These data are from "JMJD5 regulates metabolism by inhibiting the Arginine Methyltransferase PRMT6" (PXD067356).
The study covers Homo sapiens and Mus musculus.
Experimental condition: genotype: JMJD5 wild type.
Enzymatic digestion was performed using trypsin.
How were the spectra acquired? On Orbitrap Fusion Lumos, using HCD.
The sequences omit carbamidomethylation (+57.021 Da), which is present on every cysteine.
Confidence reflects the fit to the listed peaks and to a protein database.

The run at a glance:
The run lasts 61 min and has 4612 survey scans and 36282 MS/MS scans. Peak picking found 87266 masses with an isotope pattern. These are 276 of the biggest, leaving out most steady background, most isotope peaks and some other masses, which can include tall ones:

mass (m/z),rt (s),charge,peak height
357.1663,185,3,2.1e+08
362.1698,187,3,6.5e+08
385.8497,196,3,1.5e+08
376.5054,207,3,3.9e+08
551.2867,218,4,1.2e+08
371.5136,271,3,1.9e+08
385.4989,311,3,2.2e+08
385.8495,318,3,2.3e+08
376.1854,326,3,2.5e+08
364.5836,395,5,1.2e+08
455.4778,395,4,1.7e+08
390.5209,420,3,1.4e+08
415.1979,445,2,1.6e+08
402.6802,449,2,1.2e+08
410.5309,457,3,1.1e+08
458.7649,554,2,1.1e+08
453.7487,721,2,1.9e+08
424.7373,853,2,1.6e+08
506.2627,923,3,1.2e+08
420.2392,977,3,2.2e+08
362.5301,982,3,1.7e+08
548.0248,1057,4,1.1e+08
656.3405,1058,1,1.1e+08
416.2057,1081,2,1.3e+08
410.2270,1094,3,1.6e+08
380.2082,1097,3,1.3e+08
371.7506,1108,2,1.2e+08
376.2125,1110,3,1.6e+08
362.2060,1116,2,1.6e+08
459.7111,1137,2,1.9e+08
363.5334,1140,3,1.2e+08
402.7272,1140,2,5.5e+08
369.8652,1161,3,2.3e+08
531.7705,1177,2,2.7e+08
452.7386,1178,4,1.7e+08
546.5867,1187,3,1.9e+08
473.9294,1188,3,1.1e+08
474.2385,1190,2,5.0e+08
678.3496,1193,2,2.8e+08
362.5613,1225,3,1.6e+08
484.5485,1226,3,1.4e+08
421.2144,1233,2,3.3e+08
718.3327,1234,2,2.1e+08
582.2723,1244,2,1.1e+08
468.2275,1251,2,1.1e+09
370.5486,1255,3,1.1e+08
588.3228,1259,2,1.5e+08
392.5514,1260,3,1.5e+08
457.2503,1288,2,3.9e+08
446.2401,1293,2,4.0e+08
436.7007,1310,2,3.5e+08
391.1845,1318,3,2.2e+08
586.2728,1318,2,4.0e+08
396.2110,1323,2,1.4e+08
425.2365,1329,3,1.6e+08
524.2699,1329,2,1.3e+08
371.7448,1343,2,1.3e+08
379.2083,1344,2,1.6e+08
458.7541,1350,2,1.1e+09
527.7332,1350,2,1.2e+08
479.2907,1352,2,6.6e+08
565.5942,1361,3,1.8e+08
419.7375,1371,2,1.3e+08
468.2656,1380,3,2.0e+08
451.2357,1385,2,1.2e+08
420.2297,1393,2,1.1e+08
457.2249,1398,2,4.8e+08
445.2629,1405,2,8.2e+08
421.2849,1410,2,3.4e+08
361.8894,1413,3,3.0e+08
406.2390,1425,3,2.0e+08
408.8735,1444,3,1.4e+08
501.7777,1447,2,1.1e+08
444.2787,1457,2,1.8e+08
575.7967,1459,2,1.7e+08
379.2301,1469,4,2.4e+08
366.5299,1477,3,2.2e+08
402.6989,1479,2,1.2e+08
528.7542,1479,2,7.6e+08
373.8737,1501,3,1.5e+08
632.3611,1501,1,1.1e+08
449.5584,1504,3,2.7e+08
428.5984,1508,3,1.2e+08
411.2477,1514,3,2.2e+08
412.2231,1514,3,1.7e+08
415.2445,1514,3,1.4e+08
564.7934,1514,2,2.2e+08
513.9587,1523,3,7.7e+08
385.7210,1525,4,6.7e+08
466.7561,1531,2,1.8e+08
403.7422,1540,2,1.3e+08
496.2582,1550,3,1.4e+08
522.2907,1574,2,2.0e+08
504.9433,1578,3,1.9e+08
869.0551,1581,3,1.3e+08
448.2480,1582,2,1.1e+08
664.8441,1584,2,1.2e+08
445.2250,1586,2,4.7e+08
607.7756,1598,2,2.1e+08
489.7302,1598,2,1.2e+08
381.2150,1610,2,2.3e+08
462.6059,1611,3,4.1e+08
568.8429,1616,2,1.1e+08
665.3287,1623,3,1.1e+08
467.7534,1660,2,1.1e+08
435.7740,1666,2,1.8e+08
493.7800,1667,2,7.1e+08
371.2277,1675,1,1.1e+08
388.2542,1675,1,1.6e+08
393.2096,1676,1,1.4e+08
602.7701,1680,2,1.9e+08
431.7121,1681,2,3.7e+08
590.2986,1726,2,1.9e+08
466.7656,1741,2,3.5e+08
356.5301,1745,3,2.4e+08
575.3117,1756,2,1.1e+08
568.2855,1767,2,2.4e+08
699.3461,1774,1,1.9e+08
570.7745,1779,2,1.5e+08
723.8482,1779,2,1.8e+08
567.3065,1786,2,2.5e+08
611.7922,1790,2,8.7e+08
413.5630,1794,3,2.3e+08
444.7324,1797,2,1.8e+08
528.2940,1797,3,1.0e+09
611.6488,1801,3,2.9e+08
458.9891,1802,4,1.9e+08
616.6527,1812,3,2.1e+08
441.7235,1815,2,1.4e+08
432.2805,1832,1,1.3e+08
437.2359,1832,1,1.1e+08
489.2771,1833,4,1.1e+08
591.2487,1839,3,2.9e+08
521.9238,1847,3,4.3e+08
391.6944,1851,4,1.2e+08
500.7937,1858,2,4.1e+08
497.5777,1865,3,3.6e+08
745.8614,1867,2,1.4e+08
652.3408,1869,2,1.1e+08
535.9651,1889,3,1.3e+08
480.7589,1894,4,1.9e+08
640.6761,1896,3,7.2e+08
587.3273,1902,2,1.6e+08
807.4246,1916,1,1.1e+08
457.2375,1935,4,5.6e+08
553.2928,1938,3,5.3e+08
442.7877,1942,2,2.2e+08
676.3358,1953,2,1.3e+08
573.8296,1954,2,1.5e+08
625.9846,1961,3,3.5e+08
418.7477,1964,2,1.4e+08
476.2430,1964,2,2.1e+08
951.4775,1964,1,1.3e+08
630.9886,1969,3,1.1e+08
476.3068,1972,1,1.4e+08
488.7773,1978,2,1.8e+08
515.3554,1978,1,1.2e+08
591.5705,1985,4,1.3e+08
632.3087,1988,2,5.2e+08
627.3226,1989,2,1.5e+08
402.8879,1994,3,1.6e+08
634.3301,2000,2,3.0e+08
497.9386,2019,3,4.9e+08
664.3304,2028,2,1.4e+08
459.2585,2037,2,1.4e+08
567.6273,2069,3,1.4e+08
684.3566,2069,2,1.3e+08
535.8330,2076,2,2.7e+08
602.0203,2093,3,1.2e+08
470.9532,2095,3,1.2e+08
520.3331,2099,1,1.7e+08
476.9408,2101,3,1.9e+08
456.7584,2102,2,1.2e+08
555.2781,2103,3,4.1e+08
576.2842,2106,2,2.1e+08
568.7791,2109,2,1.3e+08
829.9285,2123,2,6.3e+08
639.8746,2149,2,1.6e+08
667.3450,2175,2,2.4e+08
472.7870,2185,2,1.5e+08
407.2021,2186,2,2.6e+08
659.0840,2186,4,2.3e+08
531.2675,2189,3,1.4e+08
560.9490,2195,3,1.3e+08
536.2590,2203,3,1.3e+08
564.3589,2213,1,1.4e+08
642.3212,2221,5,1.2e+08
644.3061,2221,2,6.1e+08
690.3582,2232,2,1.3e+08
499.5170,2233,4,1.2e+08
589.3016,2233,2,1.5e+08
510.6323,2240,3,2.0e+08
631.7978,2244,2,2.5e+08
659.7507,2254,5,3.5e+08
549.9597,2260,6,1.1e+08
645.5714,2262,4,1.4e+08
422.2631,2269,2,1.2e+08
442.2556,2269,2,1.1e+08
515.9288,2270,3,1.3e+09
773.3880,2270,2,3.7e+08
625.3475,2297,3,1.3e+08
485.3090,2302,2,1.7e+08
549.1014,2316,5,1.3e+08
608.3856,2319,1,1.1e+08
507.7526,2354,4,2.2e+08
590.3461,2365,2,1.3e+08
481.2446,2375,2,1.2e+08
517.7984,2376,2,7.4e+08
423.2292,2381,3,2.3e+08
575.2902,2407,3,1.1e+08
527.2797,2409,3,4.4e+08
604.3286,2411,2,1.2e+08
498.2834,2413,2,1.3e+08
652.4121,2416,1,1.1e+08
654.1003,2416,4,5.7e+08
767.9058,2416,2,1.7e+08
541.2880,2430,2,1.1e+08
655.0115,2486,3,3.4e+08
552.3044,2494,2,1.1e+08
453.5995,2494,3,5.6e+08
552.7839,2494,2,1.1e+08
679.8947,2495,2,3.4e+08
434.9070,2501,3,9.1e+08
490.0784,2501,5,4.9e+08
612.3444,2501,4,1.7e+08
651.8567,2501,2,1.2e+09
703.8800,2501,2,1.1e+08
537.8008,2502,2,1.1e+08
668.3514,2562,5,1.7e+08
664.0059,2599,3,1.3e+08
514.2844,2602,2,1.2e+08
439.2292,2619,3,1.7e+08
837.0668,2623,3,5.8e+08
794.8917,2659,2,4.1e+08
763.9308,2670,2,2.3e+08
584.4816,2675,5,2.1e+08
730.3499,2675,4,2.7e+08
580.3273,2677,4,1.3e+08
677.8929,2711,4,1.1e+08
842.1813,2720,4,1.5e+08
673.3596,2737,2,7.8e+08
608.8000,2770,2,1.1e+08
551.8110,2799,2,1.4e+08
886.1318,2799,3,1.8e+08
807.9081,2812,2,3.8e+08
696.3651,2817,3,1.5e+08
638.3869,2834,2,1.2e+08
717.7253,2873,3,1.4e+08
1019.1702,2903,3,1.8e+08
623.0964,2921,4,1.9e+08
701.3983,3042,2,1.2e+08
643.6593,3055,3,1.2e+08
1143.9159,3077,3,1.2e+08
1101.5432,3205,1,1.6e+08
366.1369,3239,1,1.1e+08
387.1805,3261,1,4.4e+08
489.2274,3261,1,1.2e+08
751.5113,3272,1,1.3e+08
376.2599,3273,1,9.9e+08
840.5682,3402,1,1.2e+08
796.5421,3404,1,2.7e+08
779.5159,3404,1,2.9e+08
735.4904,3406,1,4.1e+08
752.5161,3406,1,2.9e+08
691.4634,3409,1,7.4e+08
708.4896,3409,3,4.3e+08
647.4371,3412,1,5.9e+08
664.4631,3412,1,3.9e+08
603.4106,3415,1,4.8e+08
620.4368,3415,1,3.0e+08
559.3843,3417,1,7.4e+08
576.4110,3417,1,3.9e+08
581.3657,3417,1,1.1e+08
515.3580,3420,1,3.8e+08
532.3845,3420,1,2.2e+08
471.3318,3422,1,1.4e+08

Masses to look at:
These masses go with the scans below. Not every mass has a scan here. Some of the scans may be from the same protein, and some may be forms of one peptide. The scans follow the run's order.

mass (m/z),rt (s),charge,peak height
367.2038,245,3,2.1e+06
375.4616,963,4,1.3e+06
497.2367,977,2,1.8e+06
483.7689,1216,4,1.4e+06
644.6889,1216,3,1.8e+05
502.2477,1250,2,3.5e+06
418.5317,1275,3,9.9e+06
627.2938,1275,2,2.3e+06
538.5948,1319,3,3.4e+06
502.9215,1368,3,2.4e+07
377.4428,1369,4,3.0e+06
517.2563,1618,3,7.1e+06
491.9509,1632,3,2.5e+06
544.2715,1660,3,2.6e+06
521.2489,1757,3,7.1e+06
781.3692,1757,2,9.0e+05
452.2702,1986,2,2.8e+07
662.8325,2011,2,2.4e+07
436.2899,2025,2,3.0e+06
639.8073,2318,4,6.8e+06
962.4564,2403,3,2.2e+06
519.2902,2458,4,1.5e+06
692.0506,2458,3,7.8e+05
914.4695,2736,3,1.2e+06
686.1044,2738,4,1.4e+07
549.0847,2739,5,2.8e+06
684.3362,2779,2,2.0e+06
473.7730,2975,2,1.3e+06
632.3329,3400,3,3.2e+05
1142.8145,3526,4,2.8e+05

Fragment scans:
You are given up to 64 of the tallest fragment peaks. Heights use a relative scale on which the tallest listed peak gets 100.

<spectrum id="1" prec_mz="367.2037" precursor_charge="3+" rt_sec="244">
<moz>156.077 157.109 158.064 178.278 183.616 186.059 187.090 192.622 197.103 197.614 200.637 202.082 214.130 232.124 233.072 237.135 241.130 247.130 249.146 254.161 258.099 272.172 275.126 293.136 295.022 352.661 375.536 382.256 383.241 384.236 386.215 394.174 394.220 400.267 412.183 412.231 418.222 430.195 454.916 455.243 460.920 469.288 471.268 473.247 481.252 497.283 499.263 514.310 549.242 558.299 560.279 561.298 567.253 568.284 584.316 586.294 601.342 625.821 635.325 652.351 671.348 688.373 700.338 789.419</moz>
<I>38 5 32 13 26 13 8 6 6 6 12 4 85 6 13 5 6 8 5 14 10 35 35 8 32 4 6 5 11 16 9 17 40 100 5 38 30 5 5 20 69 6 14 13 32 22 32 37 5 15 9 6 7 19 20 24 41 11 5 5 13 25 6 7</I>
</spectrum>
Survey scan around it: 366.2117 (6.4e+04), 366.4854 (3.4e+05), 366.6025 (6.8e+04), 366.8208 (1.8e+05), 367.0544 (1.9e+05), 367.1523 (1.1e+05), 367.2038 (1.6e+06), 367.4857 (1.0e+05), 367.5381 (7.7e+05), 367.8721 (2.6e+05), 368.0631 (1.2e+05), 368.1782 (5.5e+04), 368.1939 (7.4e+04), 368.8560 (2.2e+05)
Fragment ions: 400.267 = y3 +PRK; 200.637 = y3(2+); 514.310 = y4 +N; 601.342 = y5 +S; 688.373 = y6 +S; 789.419 = y7 +T; 214.130 = b2 +RG; 412.231 = b4 +PT; 499.263 = b5 +S; 586.294 = b6 +S; 700.338 = b7 +N; 382.256 = y3-H2O; 383.241 = y3-NH3; 497.283 = y4-NH3; 249.146 = y4-NH3(2+); 584.316 = y5-NH3; 671.348 = y6-NH3; 197.103 = b2-NH3; 394.220 = b4-H2O; 197.614 = b4-H2O(2+); 481.252 = b5-H2O; 241.130 = b5-H2O(2+); 568.284 = b6-H2O; 384.236 = a4; 471.268 = a5; 558.299 = a6; 202.082 = int(SN); 254.161 = int(PR)
Peptide: RGPTSSNPRK
Probability: 0.99
Lower-ranked matches: none
Protein: DNA mismatch repair protein Mlh1 (MLH1, P40692)

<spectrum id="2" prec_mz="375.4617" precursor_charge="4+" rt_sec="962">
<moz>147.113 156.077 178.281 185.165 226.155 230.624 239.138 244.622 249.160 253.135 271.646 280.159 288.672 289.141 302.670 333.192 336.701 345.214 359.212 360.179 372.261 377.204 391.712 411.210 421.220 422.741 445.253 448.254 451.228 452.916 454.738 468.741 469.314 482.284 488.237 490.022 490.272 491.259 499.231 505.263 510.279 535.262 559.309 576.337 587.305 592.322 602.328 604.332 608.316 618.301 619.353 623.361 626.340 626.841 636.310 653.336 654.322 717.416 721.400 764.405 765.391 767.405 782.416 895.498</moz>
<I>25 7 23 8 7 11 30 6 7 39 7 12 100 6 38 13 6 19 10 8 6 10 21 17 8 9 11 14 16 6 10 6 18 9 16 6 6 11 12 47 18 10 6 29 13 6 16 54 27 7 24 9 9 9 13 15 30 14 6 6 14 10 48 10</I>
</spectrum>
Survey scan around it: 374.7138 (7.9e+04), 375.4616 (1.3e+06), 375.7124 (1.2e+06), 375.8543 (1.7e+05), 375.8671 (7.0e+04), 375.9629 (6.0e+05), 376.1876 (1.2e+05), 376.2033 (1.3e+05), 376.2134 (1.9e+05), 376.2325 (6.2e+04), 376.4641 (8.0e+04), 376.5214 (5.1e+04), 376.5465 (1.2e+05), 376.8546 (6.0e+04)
Fragment ions: -
Peptide: no reliable match

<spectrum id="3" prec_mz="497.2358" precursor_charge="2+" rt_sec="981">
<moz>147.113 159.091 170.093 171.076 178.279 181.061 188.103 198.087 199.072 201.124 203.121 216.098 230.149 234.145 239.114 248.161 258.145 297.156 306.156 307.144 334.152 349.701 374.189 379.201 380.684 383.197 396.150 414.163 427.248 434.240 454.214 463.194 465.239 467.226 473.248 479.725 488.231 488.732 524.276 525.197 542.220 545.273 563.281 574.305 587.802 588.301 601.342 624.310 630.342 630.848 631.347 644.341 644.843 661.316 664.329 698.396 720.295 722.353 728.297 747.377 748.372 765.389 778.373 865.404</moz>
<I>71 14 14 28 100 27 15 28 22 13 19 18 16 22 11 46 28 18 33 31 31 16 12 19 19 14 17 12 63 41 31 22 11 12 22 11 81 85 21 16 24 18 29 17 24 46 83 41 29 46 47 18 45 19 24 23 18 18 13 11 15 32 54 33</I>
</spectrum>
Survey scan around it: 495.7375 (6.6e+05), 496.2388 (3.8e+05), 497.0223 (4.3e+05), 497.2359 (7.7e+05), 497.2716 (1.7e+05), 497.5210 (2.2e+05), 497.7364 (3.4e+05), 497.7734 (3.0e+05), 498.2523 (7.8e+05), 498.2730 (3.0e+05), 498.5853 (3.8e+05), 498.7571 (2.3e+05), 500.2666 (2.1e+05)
Fragment ions: 147.113 = y1 +K; 248.161 = y2 +T; 434.240 = y3 +W; 563.281 = y4 +E; 664.329 = y5 +T; 778.373 = y7 +GG; 865.404 = y8 +S; 216.098 = b2 +QS; 230.149 = y2-H2O; 545.273 = y4-H2O; 380.684 = y7-H2O(2+); 198.087 = b2-H2O; 199.072 = b2-NH3; 414.163 = b5-NH3; 542.220 = b6-H2O; 728.297 = b7-H2O; 188.103 = a2; 488.231 = precursor-H2O(2+); 159.091 = Imm-W; 488.732 = precursor-H2O(2+) iso1
Peptide: QSGGTEWTK
Probability: 0.99
Lower-ranked matches: none
Protein: Cyclin-D-binding Myb-like transcription factor 1 (DMTF1, Q9Y222)

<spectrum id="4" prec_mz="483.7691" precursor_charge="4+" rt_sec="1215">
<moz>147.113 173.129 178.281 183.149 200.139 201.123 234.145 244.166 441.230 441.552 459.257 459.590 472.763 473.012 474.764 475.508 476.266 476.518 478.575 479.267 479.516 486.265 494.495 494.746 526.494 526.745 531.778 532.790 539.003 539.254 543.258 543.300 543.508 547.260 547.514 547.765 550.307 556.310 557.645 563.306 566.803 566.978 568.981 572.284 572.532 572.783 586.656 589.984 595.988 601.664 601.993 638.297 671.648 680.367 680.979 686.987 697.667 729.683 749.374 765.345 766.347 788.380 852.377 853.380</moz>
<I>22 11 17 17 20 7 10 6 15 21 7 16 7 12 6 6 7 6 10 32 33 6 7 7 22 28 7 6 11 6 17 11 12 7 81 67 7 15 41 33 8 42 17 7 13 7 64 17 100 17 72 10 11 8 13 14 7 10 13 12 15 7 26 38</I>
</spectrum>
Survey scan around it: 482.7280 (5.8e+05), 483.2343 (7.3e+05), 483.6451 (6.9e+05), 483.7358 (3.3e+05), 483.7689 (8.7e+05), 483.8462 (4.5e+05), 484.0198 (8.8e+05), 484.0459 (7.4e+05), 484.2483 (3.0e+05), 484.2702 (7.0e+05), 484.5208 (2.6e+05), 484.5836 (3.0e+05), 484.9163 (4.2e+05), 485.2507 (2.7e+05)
Fragment ions: 147.113 = y1 +K; 234.145 = y2 +S; 459.257 = y5 +PGA; 556.310 = y6 +P; 568.981 = y17(3+); 459.590 = b13(3+); 543.300 = b16(3+) +PPG; 566.978 = b17(3+) +A; 595.988 = b18(3+) +S; 680.367 = b13-NH3(2+); 200.139 = a2; 479.267 = precursor-H2O(4+); 479.516 = precursor-NH3(4+)
Peptide: NLGPSRRSPGTPRPPGASK
Probability: 0.90
Lower-ranked matches: none
Protein: Coiled-coil domain-containing protein 9 (CCDC9, Q9Y3X0)

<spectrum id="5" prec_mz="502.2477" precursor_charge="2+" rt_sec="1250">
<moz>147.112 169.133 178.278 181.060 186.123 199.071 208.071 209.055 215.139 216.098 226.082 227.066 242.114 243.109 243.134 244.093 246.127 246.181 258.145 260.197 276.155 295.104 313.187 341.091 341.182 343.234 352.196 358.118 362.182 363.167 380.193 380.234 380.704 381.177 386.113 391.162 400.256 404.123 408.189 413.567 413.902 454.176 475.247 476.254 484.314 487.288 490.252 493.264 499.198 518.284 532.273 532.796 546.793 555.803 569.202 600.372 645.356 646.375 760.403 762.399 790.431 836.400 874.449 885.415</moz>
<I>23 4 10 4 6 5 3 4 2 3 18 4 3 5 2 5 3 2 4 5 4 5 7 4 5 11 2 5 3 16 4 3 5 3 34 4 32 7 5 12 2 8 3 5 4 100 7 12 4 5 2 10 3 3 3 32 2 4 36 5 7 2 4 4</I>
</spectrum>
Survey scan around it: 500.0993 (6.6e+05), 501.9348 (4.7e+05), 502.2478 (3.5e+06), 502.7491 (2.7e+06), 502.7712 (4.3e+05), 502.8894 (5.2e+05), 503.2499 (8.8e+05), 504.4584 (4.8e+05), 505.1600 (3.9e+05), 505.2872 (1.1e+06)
Fragment ions: 147.112 = y1 +K; 246.181 = y2 +V; 343.234 = y3 +P; 400.256 = y4 +G; 487.288 = y5 +S; 600.372 = y6 +I; 760.403 = y7 +C; 380.704 = y7(2+); 874.449 = y8 +N; 244.093 = b2 +EN; 404.123 = b3 +C; 226.082 = b2-H2O; 227.066 = b2-NH3; 386.113 = b3-H2O; 499.198 = b4-H2O; 216.098 = a2; 242.114 = int(SGP); 258.145 = int(ISG); 341.182 = int(SGPV)
Peptide: ENCISGPVK
Probability: 0.99
Lower-ranked matches: none
Protein: Aurora kinase A (AURKA, O14965)

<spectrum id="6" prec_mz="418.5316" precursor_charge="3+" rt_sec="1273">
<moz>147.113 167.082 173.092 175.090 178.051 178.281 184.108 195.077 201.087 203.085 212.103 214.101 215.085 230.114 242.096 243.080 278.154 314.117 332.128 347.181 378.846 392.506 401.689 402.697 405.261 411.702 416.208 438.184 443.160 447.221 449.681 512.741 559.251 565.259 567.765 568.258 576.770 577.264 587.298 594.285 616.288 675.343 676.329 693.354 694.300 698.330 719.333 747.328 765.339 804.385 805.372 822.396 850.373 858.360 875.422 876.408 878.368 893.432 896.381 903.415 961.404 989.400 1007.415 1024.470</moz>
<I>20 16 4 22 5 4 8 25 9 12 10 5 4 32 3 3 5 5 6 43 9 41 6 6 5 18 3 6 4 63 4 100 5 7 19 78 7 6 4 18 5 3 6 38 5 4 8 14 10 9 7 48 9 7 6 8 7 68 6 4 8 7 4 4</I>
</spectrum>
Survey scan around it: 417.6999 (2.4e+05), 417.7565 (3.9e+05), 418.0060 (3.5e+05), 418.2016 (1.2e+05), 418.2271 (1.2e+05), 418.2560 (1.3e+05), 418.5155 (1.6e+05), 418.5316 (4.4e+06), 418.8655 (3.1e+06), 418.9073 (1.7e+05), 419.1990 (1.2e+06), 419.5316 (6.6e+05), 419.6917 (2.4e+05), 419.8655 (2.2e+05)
Fragment ions: 147.113 = y1 +K; 278.154 = y2 +M; 438.184 = y3 +C; 594.285 = y4 +R; 693.354 = y5 +V; 347.181 = y5(2+); 822.396 = y6 +E; 411.702 = y6(2+); 893.432 = y7 +A; 447.221 = y7(2+); 1024.470 = y8 +M; 512.741 = y8(2+); 576.770 = y9(2+) +Q; 230.114 = b2 +TQ; 577.264 = y4-NH3; 676.329 = y5-NH3; 804.385 = y6-H2O; 805.372 = y6-NH3; 402.697 = y6-H2O(2+); 875.422 = y7-H2O; 876.408 = y7-NH3; 567.765 = y9-H2O(2+); 568.258 = y9-NH3(2+); 212.103 = b2-H2O; 173.092 = int(AE-CO); 175.090 = int(MA-CO); 201.087 = int(AE); 203.085 = int(MA); 314.117 = int(MAE-H2O); 332.128 = int(MAE); 416.208 = int(VRC)
Peptide: TQMAEVRCMK
Probability: 0.99
Lower-ranked matches: none
Protein: E3 ubiquitin-protein ligase TRIM37 (TRIM37, O94972)

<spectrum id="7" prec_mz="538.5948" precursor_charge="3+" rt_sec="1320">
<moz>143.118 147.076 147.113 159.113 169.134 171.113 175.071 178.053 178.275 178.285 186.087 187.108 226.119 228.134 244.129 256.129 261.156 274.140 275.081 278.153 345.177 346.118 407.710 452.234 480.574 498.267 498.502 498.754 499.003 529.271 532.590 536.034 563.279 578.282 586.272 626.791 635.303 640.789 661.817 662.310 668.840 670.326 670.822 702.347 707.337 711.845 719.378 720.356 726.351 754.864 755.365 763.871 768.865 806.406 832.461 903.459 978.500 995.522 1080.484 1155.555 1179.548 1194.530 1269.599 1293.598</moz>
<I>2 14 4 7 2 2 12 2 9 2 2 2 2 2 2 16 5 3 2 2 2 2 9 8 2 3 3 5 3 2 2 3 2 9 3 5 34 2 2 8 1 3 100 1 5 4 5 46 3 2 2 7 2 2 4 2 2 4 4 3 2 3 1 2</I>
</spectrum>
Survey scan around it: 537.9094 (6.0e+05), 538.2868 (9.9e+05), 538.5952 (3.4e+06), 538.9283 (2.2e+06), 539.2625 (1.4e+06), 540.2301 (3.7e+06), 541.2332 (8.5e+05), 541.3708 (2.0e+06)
Fragment ions: 147.113 = y1 +K; 261.156 = y2 +N; 563.279 = y5 +NST; 719.378 = y6 +R; 832.461 = y7 +I; 995.522 = y8 +Y; 498.267 = y8(2+); 1155.555 = y9 +C; 578.282 = y9(2+); 1269.599 = y10 +N; 635.303 = y10(2+); 670.822 = y11(2+) +A; 720.356 = y12(2+) +V; 480.574 = y12(3+); 763.871 = y13(2+) +S; 175.071 = b2 +SS; 274.140 = b3 +V; 345.177 = b4 +A; 626.791 = b11(2+); 244.129 = y2-NH3; 702.347 = y6-NH3; 978.500 = y8-NH3; 661.817 = y11-H2O(2+); 662.310 = y11-NH3(2+); 711.845 = y12-NH3(2+); 754.864 = y13-H2O(2+); 755.365 = y13-NH3(2+); 256.129 = b3-H2O; 147.076 = a2; 532.590 = precursor-H2O(3+); 143.118 = int(VA-CO); 159.113 = int(SV-CO); 171.113 = int(VA); 186.087 = int(AN); 187.108 = int(SV); 275.081 = int(NC); 346.118 = int(ANC)
Peptide: SSVANCYIRNSTNK
Probability: 0.99
Lower-ranked matches: none
Protein: E3 ubiquitin-protein ligase TRIM37 (TRIM37, O94972)

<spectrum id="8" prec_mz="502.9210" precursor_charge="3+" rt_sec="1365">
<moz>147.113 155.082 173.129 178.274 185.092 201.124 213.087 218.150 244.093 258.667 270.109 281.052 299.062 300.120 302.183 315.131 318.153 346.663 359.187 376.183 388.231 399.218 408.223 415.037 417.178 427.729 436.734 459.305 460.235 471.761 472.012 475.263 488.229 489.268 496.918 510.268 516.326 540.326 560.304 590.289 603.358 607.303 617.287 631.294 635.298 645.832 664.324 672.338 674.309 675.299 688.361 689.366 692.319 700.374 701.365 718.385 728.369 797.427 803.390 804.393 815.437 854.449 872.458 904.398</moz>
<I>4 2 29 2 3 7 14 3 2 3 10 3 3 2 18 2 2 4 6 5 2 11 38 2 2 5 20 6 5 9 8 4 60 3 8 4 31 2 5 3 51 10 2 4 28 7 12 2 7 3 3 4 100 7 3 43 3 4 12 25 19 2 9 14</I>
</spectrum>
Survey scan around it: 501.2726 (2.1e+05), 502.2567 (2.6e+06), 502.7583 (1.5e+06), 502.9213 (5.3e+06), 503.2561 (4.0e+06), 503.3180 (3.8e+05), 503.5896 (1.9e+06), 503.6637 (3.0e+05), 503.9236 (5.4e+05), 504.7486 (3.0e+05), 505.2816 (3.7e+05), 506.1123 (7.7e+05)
Fragment ions: 147.113 = y1 +K; 459.305 = y4 +GRV; 516.326 = y5 +G; 258.667 = y5(2+); 603.358 = y6 +S; 302.183 = y6(2+); 718.385 = y7 +D; 815.437 = y8 +P; 408.223 = y8(2+); 872.458 = y9 +G; 436.734 = y9(2+); 510.268 = y10(2+) +F; 359.187 = b3 +RMA; 488.229 = b4 +E; 635.298 = b5 +F; 318.153 = b5(2+); 692.319 = b6 +G; 346.663 = b6(2+); 904.398 = b8 +PD; 631.294 = b12(2+); 700.374 = y7-H2O; 701.365 = y7-NH3; 797.427 = y8-H2O; 399.218 = y8-H2O(2+); 854.449 = y9-H2O; 427.729 = y9-H2O(2+); 617.287 = b5-H2O; 674.309 = b6-H2O; 675.299 = b6-NH3; 460.235 = a4; 607.303 = a5; 664.324 = a6; 496.918 = precursor-H2O(3+); 155.082 = int(GP); 185.092 = int(PD-CO); 213.087 = int(PD); 270.109 = int(GPD); 300.120 = int(PDS); 417.178 = int(FGPD)
Peptide: RMAEFGPDSGGRVK
Probability: 0.99
Lower-ranked matches: none
Protein: YEATS domain-containing protein 4 (YEATS4, O95619)
Likely co-fragmented peptide: SLDQAINDK/2 at m/z 502.26, with 201.124 = b2; 376.183 = y3; 489.268 = y4; 560.304 = y5; 688.361 = y6; 803.390 = y7

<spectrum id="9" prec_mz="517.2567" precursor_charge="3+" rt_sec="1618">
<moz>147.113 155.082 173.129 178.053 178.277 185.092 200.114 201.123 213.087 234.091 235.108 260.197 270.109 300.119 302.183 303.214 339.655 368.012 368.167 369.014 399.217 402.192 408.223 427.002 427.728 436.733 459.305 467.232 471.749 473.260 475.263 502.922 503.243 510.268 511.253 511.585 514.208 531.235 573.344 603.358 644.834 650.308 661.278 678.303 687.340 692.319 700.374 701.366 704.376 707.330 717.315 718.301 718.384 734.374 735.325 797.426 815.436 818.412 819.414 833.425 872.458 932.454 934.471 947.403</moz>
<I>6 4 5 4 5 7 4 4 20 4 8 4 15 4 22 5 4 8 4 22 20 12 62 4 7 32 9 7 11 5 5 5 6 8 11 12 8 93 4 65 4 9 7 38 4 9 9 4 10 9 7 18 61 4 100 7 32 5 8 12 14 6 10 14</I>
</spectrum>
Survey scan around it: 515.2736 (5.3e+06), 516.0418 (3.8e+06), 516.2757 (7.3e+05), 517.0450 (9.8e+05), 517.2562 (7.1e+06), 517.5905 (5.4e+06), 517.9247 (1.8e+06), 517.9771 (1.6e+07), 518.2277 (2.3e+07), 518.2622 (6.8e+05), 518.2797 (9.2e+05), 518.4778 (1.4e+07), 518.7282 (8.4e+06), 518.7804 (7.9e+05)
Relative to scan 8, the neutral mass is about 43.01 Da heavier. Recurring here: scan 8's y6, y6(2+), y7, y8, y8(2+), y9, y9(2+) and y10(2+). Shifted by that mass, divided by the ion's charge: scan 8's b3 to 402.192, b4 to 531.235, b5 to 678.303, b5(2+) to 339.655, b6 to 735.325.
Fragment ions: 147.113 = y1 +K; 459.305 = y4 +GRV; 603.358 = y6 +SG; 302.183 = y6(2+); 718.384 = y7 +D; 815.436 = y8 +P; 408.223 = y8(2+); 872.458 = y9 +G; 436.733 = y9(2+); 510.268 = y10(2+) +F; 200.114 = b1 +(carb)-R; 402.192 = b3 +MA; 531.235 = b4 +E; 678.303 = b5 +F; 339.655 = b5(2+); 735.325 = b6 +G; 368.167 = b6(2+); 947.403 = b8 +PD; 700.374 = y7-H2O; 797.426 = y8-H2O; 399.217 = y8-H2O(2+); 427.728 = y9-H2O(2+); 514.208 = b4-NH3; 661.278 = b5-NH3; 717.315 = b6-H2O; 718.301 = b6-NH3; 503.243 = a4; 650.308 = a5; 707.330 = a6; 511.253 = precursor-H2O(3+); 511.585 = precursor-NH3(3+); 155.082 = int(GP); 185.092 = int(PD-CO); 213.087 = int(PD); 270.109 = int(GPD); 300.119 = int(PDS)
Peptide: (carb)-RMAEFGPDSGGRVK
Probability: 0.85
Lower-ranked matches: none
Protein: YEATS domain-containing protein 4 (YEATS4, O95619)

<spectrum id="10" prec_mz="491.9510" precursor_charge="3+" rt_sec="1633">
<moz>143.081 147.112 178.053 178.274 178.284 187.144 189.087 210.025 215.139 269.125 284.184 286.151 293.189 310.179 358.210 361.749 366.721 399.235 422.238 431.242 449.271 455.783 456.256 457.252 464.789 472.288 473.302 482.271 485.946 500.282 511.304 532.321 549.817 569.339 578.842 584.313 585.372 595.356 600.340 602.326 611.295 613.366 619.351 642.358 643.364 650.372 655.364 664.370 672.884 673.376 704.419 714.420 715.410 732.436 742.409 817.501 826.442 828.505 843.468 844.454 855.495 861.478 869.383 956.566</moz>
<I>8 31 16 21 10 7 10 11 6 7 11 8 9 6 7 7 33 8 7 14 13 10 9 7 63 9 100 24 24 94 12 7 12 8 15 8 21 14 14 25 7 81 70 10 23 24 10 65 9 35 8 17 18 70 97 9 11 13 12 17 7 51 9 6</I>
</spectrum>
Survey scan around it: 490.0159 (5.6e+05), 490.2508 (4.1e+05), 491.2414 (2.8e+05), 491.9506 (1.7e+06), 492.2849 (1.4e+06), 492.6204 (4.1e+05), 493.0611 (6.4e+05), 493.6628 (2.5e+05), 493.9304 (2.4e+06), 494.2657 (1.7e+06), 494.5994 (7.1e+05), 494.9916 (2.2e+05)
Fragment ions: 147.112 = y1 +K; 532.321 = y4 +RTQ; 619.351 = y5 +S; 310.179 = y5(2+); 732.436 = y6 +L; 366.721 = y6(2+); 861.478 = y7 +E; 431.242 = y7(2+); 286.151 = b2 +ER; 399.235 = b3 +L; 500.282 = b4 +T; 613.366 = b5 +I; 742.409 = b6 +E; 855.495 = b7 +L; 549.817 = b9(2+) +SR; 600.340 = b10(2+) +T; 664.370 = b11(2+) +Q; 358.210 = y3-H2O; 602.326 = y5-NH3; 714.420 = y6-H2O; 715.410 = y6-NH3; 843.468 = y7-H2O; 844.454 = y7-NH3; 422.238 = y7-H2O(2+); 269.125 = b2-NH3; 482.271 = b4-H2O; 595.356 = b5-H2O; 655.364 = b11-H2O(2+); 472.288 = a4; 585.372 = a5; 485.946 = precursor-H2O(3+); 187.144 = int(LT-CO); 215.139 = int(LT)
Peptide: ERLTIELSRTQK
Probability: 0.99
Lower-ranked matches: none
Protein: E3 ubiquitin-protein ligase TRIM37 (TRIM37, O94972)

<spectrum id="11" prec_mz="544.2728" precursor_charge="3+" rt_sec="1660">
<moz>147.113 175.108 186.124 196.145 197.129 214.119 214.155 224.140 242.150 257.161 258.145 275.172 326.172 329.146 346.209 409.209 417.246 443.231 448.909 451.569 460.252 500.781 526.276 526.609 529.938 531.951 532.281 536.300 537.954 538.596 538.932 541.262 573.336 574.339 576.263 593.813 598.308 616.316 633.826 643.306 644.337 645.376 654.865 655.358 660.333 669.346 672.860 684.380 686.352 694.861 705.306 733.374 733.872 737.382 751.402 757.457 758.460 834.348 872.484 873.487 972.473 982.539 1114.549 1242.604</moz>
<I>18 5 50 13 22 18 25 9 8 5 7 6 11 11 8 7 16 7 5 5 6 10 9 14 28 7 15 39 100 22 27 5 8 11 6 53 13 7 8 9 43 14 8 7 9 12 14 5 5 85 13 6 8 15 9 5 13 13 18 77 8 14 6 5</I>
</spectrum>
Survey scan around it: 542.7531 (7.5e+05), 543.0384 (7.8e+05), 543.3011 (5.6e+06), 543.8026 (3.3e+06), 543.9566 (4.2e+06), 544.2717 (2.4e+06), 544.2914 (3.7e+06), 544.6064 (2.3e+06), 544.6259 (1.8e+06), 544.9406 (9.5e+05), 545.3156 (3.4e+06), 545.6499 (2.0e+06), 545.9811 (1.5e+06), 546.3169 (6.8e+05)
Fragment ions: 147.113 = y1 +K; 346.209 = y3 +QA; 576.263 = y5 +DD; 705.306 = y6 +E; 834.348 = y7 +E; 616.316 = y10(2+) +RKL; 672.860 = y11(2+) +I; 448.909 = y11(3+); 737.382 = y12(2+) +E; 684.380 = b5; 643.306 = b10(2+); 538.596 = precursor-NH3(3+); 538.932 = precursor-NH3(3+) iso1
Peptide: (carb)-NEIRKLEEDDQAK
Probability: 0.30
Lower-ranked matches: (carb)-NEIRKLEEDDAQK 0.10
These differ by one swap of neighbours.
Protein: YEATS domain-containing protein 4 (YEATS4, O95619), if the peptide is right

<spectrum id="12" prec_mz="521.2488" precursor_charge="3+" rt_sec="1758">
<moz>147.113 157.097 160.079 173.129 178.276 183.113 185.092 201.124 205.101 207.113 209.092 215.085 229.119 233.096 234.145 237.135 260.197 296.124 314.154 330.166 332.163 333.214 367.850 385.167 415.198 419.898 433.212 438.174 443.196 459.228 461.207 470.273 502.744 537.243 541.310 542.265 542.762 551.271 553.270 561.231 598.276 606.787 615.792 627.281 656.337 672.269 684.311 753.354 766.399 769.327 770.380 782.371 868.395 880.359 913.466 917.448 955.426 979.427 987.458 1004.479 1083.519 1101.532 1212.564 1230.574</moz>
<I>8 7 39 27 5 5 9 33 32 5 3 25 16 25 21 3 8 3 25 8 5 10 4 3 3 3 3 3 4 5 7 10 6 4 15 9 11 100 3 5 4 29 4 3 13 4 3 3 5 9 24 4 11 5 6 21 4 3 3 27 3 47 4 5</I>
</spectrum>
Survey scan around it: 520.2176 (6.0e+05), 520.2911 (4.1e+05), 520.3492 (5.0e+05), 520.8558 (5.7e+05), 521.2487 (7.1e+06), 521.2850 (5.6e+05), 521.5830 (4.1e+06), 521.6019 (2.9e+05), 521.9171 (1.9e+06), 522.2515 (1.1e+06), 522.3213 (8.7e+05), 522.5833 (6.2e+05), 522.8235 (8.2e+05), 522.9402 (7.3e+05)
Fragment ions: 147.113 = y1 +K; 234.145 = y2 +S; 333.214 = y3 +V; 470.273 = y4 +H; 541.310 = y5 +A; 656.337 = y6 +D; 770.380 = y7 +N; 917.448 = y8 +F; 459.228 = y8(2+); 1004.479 = y9 +S; 502.744 = y9(2+); 1101.532 = y10 +P; 551.271 = y10(2+); 1230.574 = y11 +E; 615.792 = y11(2+); 233.096 = b2 +MT; 332.163 = b3 +V; 461.207 = b4 +E; 753.354 = y7-NH3; 987.458 = y9-NH3; 1083.519 = y10-H2O; 542.265 = y10-H2O(2+); 542.762 = y10-NH3(2+); 1212.564 = y11-H2O; 606.787 = y11-H2O(2+); 215.085 = b2-H2O; 314.154 = b3-H2O; 443.196 = b4-H2O; 627.281 = b6-H2O; 205.101 = a2; 433.212 = a4; 157.097 = int(PS-CO); 173.129 = int(TV-CO); 183.113 = int(TV-H2O); 185.092 = int(PS); 201.124 = int(TV); 229.119 = int(VE); 237.135 = int(HV); 330.166 = int(TVE); 438.174 = int(NDAH); 561.231 = int(PSFND)
Peptide: MTVEPSFNDAHVSK
Probability: 0.99
Lower-ranked matches: none
Protein: Cyclin-D-binding Myb-like transcription factor 1 (DMTF1, Q9Y222)

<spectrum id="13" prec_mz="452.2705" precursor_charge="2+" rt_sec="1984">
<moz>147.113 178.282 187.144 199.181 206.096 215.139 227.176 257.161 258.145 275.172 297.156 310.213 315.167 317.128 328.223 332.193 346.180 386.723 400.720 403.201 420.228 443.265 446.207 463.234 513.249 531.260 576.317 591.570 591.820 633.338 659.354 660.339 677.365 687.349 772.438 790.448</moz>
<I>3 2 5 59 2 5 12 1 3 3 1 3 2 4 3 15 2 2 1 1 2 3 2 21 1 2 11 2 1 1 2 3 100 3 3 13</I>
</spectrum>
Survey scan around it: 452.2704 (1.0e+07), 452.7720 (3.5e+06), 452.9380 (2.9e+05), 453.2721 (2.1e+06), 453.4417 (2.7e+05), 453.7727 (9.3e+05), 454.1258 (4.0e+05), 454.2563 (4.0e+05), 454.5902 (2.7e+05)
Fragment ions: 147.113 = y1 +K; 275.172 = y2 +Q; 332.193 = y3 +G; 463.234 = y4 +M; 576.317 = y5 +L; 677.365 = y6 +T; 790.448 = y7 +I; 227.176 = b2 +LI; 328.223 = b3 +T; 257.161 = y2-H2O; 258.145 = y2-NH3; 315.167 = y3-NH3; 446.207 = y4-NH3; 659.354 = y6-H2O; 660.339 = y6-NH3; 772.438 = y7-H2O; 386.723 = y7-H2O(2+); 310.213 = b3-H2O; 199.181 = a2; 443.265 = precursor-H2O(2+); 187.144 = int(IT-CO); 215.139 = int(IT); 317.128 = int(MGQ); 346.180 = int(TLM); 403.201 = int(TLMG)
Peptide: LITLMGQK
Probability: 0.99
Lower-ranked matches: none
Protein: E3 ubiquitin-protein ligase TRIM37 (TRIM37, O94972)

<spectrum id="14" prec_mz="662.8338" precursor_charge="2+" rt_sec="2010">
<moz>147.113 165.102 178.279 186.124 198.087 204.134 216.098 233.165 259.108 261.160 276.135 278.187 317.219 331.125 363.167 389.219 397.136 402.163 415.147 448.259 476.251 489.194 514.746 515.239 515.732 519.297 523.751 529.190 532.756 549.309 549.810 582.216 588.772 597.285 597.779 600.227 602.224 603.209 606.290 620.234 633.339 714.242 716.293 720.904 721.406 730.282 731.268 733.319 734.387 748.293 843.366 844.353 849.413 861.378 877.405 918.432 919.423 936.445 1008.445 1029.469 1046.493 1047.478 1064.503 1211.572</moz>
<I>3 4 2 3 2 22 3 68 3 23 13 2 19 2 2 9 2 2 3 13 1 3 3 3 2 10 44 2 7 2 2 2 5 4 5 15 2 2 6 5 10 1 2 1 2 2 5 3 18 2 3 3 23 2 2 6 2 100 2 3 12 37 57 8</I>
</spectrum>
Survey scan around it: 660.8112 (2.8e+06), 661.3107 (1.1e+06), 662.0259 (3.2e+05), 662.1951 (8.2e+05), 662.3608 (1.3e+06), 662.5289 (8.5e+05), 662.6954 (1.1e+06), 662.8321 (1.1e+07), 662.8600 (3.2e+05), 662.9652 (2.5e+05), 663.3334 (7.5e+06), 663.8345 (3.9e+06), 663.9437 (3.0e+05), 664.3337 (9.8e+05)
Fragment ions: 147.113 = y1 +K; 204.134 = y2 +G; 317.219 = y3 +L; 448.259 = y4 +M; 519.297 = y5 +A; 633.339 = y6 +N; 734.387 = y7 +T; 849.413 = y8 +D; 936.445 = y9 +S; 1064.503 = y10 +Q; 532.756 = y10(2+); 1211.572 = y11 +F; 606.290 = y11(2+); 261.160 = b2 +LF; 389.219 = b3 +Q; 476.251 = b4 +S; 877.405 = b8; 1008.445 = b9 +M; 186.124 = y2-H2O; 918.432 = y9-H2O; 919.423 = y9-NH3; 1046.493 = y10-H2O; 1047.478 = y10-NH3; 523.751 = y10-H2O(2+); 597.285 = y11-H2O(2+); 597.779 = y11-NH3(2+); 233.165 = a2; 198.087 = int(QS-H2O); 216.098 = int(QS); 276.135 = int(FQ); 331.125 = int(QSD); 363.167 = int(FQS); 402.163 = int(DTNA)
Peptide: LFQSDTNAMLGK
Probability: 0.99
Lower-ranked matches: none
Protein: YEATS domain-containing protein 4 (YEATS4, O95619)

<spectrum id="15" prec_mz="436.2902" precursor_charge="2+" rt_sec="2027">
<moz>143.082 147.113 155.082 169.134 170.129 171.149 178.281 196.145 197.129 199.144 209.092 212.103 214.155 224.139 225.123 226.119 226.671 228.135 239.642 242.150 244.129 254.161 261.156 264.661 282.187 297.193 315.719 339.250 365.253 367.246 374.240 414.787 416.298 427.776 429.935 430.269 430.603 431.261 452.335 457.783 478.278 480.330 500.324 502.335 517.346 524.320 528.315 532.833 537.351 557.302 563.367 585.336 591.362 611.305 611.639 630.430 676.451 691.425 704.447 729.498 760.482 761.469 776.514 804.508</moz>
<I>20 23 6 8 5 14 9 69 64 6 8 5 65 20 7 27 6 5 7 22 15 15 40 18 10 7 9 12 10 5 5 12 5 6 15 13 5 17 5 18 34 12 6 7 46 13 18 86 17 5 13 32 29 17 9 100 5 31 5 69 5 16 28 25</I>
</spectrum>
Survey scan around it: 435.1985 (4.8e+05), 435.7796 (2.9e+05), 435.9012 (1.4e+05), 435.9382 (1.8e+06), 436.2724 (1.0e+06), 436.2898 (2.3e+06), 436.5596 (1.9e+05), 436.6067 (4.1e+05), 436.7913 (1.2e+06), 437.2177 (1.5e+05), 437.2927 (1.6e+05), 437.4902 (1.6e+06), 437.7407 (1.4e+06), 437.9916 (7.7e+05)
Fragment ions: 147.113 = y1 +K; 416.298 = y3 +RL; 517.346 = y4 +T; 630.430 = y5 +I; 315.719 = y5(2+); 729.498 = y6 +V; 365.253 = y6(2+); 143.082 = b1 +(carb)-V; 242.150 = b2 +V; 500.324 = y4-NH3; 224.139 = b2-H2O; 214.155 = a2; 427.776 = precursor-NH3(2+)
Peptide: (carb)-VVITRLK
Probability: 0.80
Lower-ranked matches: none
Protein: Large ribosomal subunit protein uL24 (RPL26, P61254) (or a close relative), if the peptide is right

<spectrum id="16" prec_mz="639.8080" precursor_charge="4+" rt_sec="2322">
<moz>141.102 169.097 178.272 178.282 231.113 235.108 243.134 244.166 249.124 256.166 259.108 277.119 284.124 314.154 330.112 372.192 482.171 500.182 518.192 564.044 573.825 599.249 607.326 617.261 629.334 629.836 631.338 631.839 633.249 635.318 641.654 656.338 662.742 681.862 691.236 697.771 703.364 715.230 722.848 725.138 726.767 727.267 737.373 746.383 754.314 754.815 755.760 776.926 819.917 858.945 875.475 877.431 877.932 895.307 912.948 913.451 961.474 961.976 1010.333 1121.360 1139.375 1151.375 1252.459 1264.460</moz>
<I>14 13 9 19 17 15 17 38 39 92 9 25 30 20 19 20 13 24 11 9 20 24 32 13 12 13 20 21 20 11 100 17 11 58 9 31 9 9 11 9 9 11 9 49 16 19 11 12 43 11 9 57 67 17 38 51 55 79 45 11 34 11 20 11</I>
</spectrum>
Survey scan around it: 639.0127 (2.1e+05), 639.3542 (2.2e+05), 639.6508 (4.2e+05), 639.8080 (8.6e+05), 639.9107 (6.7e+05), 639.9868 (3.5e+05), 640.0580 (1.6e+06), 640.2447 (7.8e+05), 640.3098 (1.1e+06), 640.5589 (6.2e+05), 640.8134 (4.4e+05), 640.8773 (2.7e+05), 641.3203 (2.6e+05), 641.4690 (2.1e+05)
Fragment ions: 573.825 = y9(2+); 631.338 = y10(2+) +D; 681.862 = y11(2+) +T; 746.383 = y12(2+) +E; 819.917 = y13(2+) +F; 877.431 = y14(2+) +D; 912.948 = y15(2+) +A; 961.474 = y16(2+) +P; 737.373 = y12-H2O(2+); 330.112 = b3-H2O; 518.192 = b5-H2O; 617.261 = b6-H2O; 284.124 = int(PAD); 631.839 = y10(2+) iso1; 877.932 = y14(2+) iso1; 913.451 = y15(2+) iso1; 961.976 = y16(2+) iso1
Peptide: ESMSTVPADFETDESVLMRRQK
Probability: 0.90
Lower-ranked matches: none
Protein: Histone RNA hairpin-binding protein (SLBP, Q14493)

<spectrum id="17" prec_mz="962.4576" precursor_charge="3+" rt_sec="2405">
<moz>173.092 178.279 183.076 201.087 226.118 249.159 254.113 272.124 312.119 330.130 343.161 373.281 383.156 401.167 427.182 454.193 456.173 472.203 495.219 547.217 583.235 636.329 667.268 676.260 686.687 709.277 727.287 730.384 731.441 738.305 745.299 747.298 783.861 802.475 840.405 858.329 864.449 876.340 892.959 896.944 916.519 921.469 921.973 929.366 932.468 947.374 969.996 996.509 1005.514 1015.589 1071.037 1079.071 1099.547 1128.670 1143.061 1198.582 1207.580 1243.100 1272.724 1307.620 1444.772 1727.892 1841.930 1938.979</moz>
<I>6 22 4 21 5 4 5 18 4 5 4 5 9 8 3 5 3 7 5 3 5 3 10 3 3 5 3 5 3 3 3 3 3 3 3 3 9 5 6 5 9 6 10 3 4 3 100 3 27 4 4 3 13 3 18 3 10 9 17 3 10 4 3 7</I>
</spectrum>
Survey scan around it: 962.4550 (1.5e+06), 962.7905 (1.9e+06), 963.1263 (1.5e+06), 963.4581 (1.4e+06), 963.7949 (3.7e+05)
Fragment ions: 373.281 = y3 +LLK; 731.441 = y6 +SRD; 802.475 = y7 +A; 916.519 = y8 +N; 1015.589 = y9 +V; 1128.670 = y10 +L; 1272.724 = y12 +GS; 1444.772 = y14 +GD; 1727.892 = y17 +PGE; 864.449 = y17(2+); 892.959 = y18(2+) +G; 1841.930 = y19 +G; 921.469 = y19(2+); 1938.979 = y20 +P; 969.996 = y20(2+); 1005.514 = y21(2+) +A; 1071.037 = y22(2+) +M; 1099.547 = y23(2+) +G; 1143.061 = y24(2+) +S; 1207.580 = y25(2+) +E; 1243.100 = y26(2+) +A; 1307.620 = y27(2+) +E; 201.087 = b2 +EA; 272.124 = b3 +A; 401.167 = b4 +E; 472.203 = b5 +A; 745.299 = b8 +ESG; 876.340 = b9 +M; 947.374 = b10 +A; 996.509 = y21-H2O(2+); 1198.582 = y25-H2O(2+); 183.076 = b2-H2O; 254.113 = b3-H2O; 383.156 = b4-H2O; 454.193 = b5-H2O; 583.235 = b6-H2O; 727.287 = b8-H2O; 858.329 = b9-H2O; 929.366 = b10-H2O; 173.092 = a2; 226.118 = int(APG); 312.119 = int(EAE-H2O); 330.130 = int(EAE); 343.161 = int(AAEA); 456.173 = int(PGEGD); 495.219 = int(PGGPGE); 921.973 = y19(2+) iso1
Peptide: EAAEAESGMAPGGPGEGDGSLVNASRDLLK
Probability: 0.99
Lower-ranked matches: none
Protein: Isoform 2 of ATP-dependent RNA helicase DHX30 (DHX30, Q7L2E3-2)

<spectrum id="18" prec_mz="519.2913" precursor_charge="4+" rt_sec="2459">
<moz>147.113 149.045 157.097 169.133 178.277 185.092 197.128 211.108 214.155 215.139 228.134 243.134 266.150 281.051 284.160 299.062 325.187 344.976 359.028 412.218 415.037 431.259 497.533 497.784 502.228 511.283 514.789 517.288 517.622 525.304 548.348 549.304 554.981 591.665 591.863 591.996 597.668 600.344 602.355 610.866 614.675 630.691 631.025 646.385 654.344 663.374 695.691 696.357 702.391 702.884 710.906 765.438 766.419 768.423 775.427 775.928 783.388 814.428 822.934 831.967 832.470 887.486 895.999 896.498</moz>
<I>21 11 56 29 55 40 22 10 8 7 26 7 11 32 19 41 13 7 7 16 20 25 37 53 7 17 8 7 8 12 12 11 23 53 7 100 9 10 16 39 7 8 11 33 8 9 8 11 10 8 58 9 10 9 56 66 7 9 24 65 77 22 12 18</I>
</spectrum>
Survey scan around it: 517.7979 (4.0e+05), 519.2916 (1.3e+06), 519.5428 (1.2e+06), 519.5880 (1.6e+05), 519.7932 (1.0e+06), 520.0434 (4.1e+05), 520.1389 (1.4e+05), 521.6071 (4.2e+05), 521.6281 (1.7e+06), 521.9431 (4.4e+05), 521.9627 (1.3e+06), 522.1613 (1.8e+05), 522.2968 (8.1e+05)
Fragment ions: 147.113 = y1 +K; 610.866 = y10(2+); 646.385 = y11(2+) +A; 431.259 = y11(3+); 710.906 = y12(2+) +E; 775.427 = y13(2+) +E; 517.288 = y13(3+); 831.967 = y14(2+) +L; 554.981 = y14(3+); 895.999 = y15(2+) +Q; 597.668 = y15(3+); 630.691 = y16(3+) +V; 497.533 = y17(4+) +P; 185.092 = b2 +SP; 284.160 = b3 +V; 412.218 = b4 +Q; 525.304 = b5 +L; 654.344 = b6 +E; 783.388 = b7 +E; 822.934 = b14(2+); 602.355 = y10-NH3(2+); 702.391 = y12-NH3(2+); 766.419 = y13-H2O(2+); 887.486 = y15-NH3(2+); 266.150 = b3-H2O; 157.097 = a2; 514.789 = precursor-H2O(4+); 169.133 = int(PV-CO); 197.128 = int(PV); 215.139 = int(LE-CO); 228.134 = int(VQ); 243.134 = int(LE); 325.187 = int(PVQ); 696.357 = int(PVQLEE); 497.784 = y17(4+) iso1; 517.622 = y13(3+) iso1; 631.025 = y16(3+) iso1; 775.928 = y13(2+) iso1; 832.470 = y14(2+) iso1; 896.498 = y15(2+) iso1
Peptide: SPVQLEEAPFSRRFGLLK
Probability: 0.99
Lower-ranked matches: none
Protein: Protein phosphatase 1 regulatory subunit 12C (PPP1R12C, Q9BZL4)

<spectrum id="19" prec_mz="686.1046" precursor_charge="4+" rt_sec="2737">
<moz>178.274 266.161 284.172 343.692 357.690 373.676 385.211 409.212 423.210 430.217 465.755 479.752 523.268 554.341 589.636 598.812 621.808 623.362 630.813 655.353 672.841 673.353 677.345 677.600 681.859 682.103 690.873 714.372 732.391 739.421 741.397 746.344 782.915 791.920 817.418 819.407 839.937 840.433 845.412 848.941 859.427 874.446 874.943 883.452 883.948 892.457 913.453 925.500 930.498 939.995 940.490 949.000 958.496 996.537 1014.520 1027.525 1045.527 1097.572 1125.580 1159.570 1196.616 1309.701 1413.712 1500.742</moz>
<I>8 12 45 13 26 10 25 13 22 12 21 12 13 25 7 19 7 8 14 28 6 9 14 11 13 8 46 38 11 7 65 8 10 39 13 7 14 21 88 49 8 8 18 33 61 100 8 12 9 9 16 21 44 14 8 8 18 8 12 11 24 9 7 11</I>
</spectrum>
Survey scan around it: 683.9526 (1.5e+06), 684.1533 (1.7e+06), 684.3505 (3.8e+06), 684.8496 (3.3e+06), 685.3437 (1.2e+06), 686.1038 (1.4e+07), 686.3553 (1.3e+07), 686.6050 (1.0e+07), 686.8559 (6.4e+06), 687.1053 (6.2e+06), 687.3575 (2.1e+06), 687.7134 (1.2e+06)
Fragment ions: 284.172 = y2 +HK; 739.421 = y6; 925.500 = y7 +W; 996.537 = y8 +A; 1125.580 = y9 +E; 1196.616 = y10 +A; 598.812 = y10(2+); 1309.701 = y11 +I; 655.353 = y11(2+); 690.873 = y12(2+) +A; 741.397 = y13(2+) +T; 791.920 = y14(2+) +T; 848.941 = y15(2+) +N; 892.457 = y16(2+) +S; 949.000 = y17(2+) +L; 1014.520 = y18(2+) +M; 554.341 = b5; 714.372 = b6 +C; 357.690 = b6(2+); 845.412 = b7 +M; 423.210 = b7(2+); 958.496 = b8 +L; 479.752 = b8(2+); 1045.527 = b9 +S; 523.268 = b9(2+); 1159.570 = b10 +N; 630.813 = b11(2+) +T; 266.161 = y2-H2O; 732.391 = y13-H2O(2+); 782.915 = y14-H2O(2+); 839.937 = y15-H2O(2+); 840.433 = y15-NH3(2+); 883.452 = y16-H2O(2+); 883.948 = y16-NH3(2+); 939.995 = y17-H2O(2+); 940.490 = b8-H2O; 1027.525 = b9-H2O; 621.808 = b11-H2O(2+); 817.418 = a7; 930.498 = a8; 385.211 = int(AIAE)
Peptide: VQRAVCMLSNTTAIAEAWARLDHK
Probability: 0.99
Lower-ranked matches: none
Protein: Tubulin alpha-1A chain (TUBA1A, Q71U36) (or a close relative)

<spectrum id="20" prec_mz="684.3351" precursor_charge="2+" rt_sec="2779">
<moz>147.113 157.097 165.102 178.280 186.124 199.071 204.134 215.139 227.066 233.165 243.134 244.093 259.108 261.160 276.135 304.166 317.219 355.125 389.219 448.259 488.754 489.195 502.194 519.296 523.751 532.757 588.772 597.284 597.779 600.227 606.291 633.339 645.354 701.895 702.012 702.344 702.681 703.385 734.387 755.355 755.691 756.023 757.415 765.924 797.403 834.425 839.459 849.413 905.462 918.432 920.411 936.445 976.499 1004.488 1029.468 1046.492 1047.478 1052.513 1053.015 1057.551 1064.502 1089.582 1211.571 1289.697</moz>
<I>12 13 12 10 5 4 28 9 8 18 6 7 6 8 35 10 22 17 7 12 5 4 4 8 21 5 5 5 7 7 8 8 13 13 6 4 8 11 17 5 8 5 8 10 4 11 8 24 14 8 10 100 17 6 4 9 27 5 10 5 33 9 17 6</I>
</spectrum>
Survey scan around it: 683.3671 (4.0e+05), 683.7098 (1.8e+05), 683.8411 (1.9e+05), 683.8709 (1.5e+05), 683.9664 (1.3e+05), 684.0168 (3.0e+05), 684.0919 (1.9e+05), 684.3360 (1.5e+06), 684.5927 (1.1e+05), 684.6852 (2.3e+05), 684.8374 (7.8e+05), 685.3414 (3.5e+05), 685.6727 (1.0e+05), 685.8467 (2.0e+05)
Compared with scan 14, this peptide measures about 43.00 Da heavier. The peaks in common include scan 14's y6, y7, y8, y9, y10, y10(2+), y11 and y11(2+). Moved by the same mass: scan 14's b2 to 304.166, b8 to 920.411.
Fragment ions: 147.113 = y1 +K; 204.134 = y2 +G; 317.219 = y3 +L; 448.259 = y4 +M; 519.296 = y5 +A; 633.339 = y6 +N; 734.387 = y7 +T; 849.413 = y8 +D; 936.445 = y9 +S; 1064.502 = y10 +Q; 532.757 = y10(2+); 1211.571 = y11 +F; 606.291 = y11(2+); 157.097 = b1 +(carb)-L; 304.166 = b2 +F; 920.411 = b8; 186.124 = y2-H2O; 918.432 = y9-H2O; 1046.492 = y10-H2O; 1047.478 = y10-NH3; 523.751 = y10-H2O(2+); 597.284 = y11-H2O(2+); 597.779 = y11-NH3(2+); 276.135 = int(FQ)
Peptide: (carb)-LFQSDTNAMLGK
Probability: 0.85
Lower-ranked matches: none
Protein: YEATS domain-containing protein 4 (YEATS4, O95619)

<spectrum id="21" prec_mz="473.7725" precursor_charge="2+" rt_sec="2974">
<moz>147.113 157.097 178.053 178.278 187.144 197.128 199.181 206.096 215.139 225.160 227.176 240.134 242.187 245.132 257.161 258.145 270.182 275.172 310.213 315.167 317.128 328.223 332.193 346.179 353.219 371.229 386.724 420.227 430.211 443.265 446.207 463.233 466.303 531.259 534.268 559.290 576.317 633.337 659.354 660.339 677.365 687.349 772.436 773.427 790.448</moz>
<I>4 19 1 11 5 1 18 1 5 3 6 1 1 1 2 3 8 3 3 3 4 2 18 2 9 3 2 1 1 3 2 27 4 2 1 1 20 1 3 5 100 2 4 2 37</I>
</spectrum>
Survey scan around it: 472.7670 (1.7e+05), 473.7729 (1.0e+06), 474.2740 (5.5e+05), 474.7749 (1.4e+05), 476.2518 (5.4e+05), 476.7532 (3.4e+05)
Relative to scan 13, the neutral mass is about 43.00 Da heavier. Recurring here: that scan's y1, y2, y3, y4, y5, y6 and y7. Moved by the same mass: that scan's b2 to 270.182, b3 to 371.229.
Fragment ions: 147.113 = y1 +K; 275.172 = y2 +Q; 332.193 = y3 +G; 463.233 = y4 +M; 576.317 = y5 +L; 677.365 = y6 +T; 790.448 = y7 +I; 157.097 = b1 +(carb)-L; 270.182 = b2 +I; 371.229 = b3 +T; 257.161 = y2-H2O; 258.145 = y2-NH3; 315.167 = y3-NH3; 446.207 = y4-NH3; 559.290 = y5-NH3; 659.354 = y6-H2O; 660.339 = y6-NH3; 772.436 = y7-H2O; 773.427 = y7-NH3; 386.724 = y7-H2O(2+); 353.219 = b3-H2O; 466.303 = b4-H2O; 242.187 = a2; 187.144 = int(IT-CO); 197.128 = int(IT-H2O); 215.139 = int(IT); 245.132 = int(LM); 310.213 = int(ITL-H2O); 317.128 = int(MGQ); 328.223 = int(ITL); 346.179 = int(TLM); 430.211 = int(LMGQ)
Peptide: (carb)-LITLMGQK
Probability: 0.85
Lower-ranked matches: none
Protein: E3 ubiquitin-protein ligase TRIM37 (TRIM37, O94972)

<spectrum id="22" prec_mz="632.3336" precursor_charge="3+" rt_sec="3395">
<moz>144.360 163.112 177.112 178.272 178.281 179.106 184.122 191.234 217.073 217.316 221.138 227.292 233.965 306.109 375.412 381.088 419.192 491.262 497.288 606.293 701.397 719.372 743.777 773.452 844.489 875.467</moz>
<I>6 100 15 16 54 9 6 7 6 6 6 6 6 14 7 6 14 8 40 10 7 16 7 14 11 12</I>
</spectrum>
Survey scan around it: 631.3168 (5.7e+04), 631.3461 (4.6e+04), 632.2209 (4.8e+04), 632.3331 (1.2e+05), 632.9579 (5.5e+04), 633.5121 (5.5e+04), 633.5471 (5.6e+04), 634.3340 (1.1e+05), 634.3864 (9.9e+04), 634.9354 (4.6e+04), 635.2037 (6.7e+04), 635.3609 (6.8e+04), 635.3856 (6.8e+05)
Fragment ions: -
Peptide: unidentified

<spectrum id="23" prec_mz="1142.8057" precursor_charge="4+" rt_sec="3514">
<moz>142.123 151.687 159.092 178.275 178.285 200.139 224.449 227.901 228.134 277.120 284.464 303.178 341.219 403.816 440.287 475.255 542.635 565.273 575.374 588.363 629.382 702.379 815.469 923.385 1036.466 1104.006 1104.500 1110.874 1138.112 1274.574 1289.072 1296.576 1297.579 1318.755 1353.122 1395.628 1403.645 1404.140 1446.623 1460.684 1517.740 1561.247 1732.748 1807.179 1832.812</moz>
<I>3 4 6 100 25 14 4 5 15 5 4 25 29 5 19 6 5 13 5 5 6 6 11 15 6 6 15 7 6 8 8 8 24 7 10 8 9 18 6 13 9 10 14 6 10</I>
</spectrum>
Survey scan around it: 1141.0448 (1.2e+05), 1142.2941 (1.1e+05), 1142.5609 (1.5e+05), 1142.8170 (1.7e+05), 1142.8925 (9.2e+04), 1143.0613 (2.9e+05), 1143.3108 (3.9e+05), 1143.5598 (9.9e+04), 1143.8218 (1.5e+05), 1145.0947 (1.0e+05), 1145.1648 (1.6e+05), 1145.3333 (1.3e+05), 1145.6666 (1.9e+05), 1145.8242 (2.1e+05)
Fragment ions: -
Peptide: no confident match

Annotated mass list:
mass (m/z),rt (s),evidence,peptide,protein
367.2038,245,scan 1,RGPTSSNPRK,MLH1
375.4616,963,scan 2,unknown,-
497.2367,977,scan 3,QSGGTEWTK,DMTF1
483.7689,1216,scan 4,NLGPSRRSPGTPRPPGASK,CCDC9
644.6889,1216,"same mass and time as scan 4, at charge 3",NLGPSRRSPGTPRPPGASK,CCDC9
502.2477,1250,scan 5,ENCISGPVK,AURKA
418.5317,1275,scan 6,TQMAEVRCMK,TRIM37
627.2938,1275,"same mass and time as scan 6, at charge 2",TQMAEVRCMK,TRIM37
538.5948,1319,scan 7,SSVANCYIRNSTNK,TRIM37
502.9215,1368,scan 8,RMAEFGPDSGGRVK,YEATS4
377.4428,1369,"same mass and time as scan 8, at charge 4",RMAEFGPDSGGRVK,YEATS4
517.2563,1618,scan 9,(carb)-RMAEFGPDSGGRVK,YEATS4
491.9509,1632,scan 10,ERLTIELSRTQK,TRIM37
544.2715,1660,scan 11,(carb)-NEIRKLEEDDQAK (only a guess),"YEATS4, if the peptide is right"
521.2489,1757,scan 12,MTVEPSFNDAHVSK,DMTF1
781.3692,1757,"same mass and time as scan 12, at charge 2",MTVEPSFNDAHVSK,DMTF1
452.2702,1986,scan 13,LITLMGQK,TRIM37
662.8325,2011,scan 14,LFQSDTNAMLGK,YEATS4
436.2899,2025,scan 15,(carb)-VVITRLK (uncertain),"RPL26 (or a close relative), if the peptide is right"
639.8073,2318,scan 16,ESMSTVPADFETDESVLMRRQK,SLBP
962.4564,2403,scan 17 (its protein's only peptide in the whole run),EAAEAESGMAPGGPGEGDGSLVNASRDLLK,DHX30 (rests on one peptide)
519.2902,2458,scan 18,SPVQLEEAPFSRRFGLLK,PPP1R12C
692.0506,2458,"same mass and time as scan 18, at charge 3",SPVQLEEAPFSRRFGLLK,PPP1R12C
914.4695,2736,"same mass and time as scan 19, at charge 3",VQRAVCMLSNTTAIAEAWARLDHK,TUBA1A (or a close relative)
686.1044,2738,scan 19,VQRAVCMLSNTTAIAEAWARLDHK,TUBA1A (or a close relative)
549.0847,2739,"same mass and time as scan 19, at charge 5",VQRAVCMLSNTTAIAEAWARLDHK,TUBA1A (or a close relative)
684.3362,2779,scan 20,(carb)-LFQSDTNAMLGK,YEATS4
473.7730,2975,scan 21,(carb)-LITLMGQK,TRIM37
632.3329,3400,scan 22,unknown,-
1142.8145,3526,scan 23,unknown,-

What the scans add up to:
- Scans 3 and 12: 2 peptides of Cyclin-D-binding Myb-like transcription factor 1 (DMTF1, Q9Y222). These scans cover residues 333-341 and 621-634 of its 760 residues.
- Scans 6, 7, 10, 13 and 21: 4 peptides of E3 ubiquitin-protein ligase TRIM37 (TRIM37, O94972). These scans cover residues 201-208, 438-449, 680-689 and 743-756 of its 964 residues.
- Scans 8, 9, 14 and 20: 2 peptides of YEATS domain-containing protein 4 (YEATS4, O95619). These scans cover residues 4-17 and 120-131 of its 227 residues. Scan 11 may belong here too.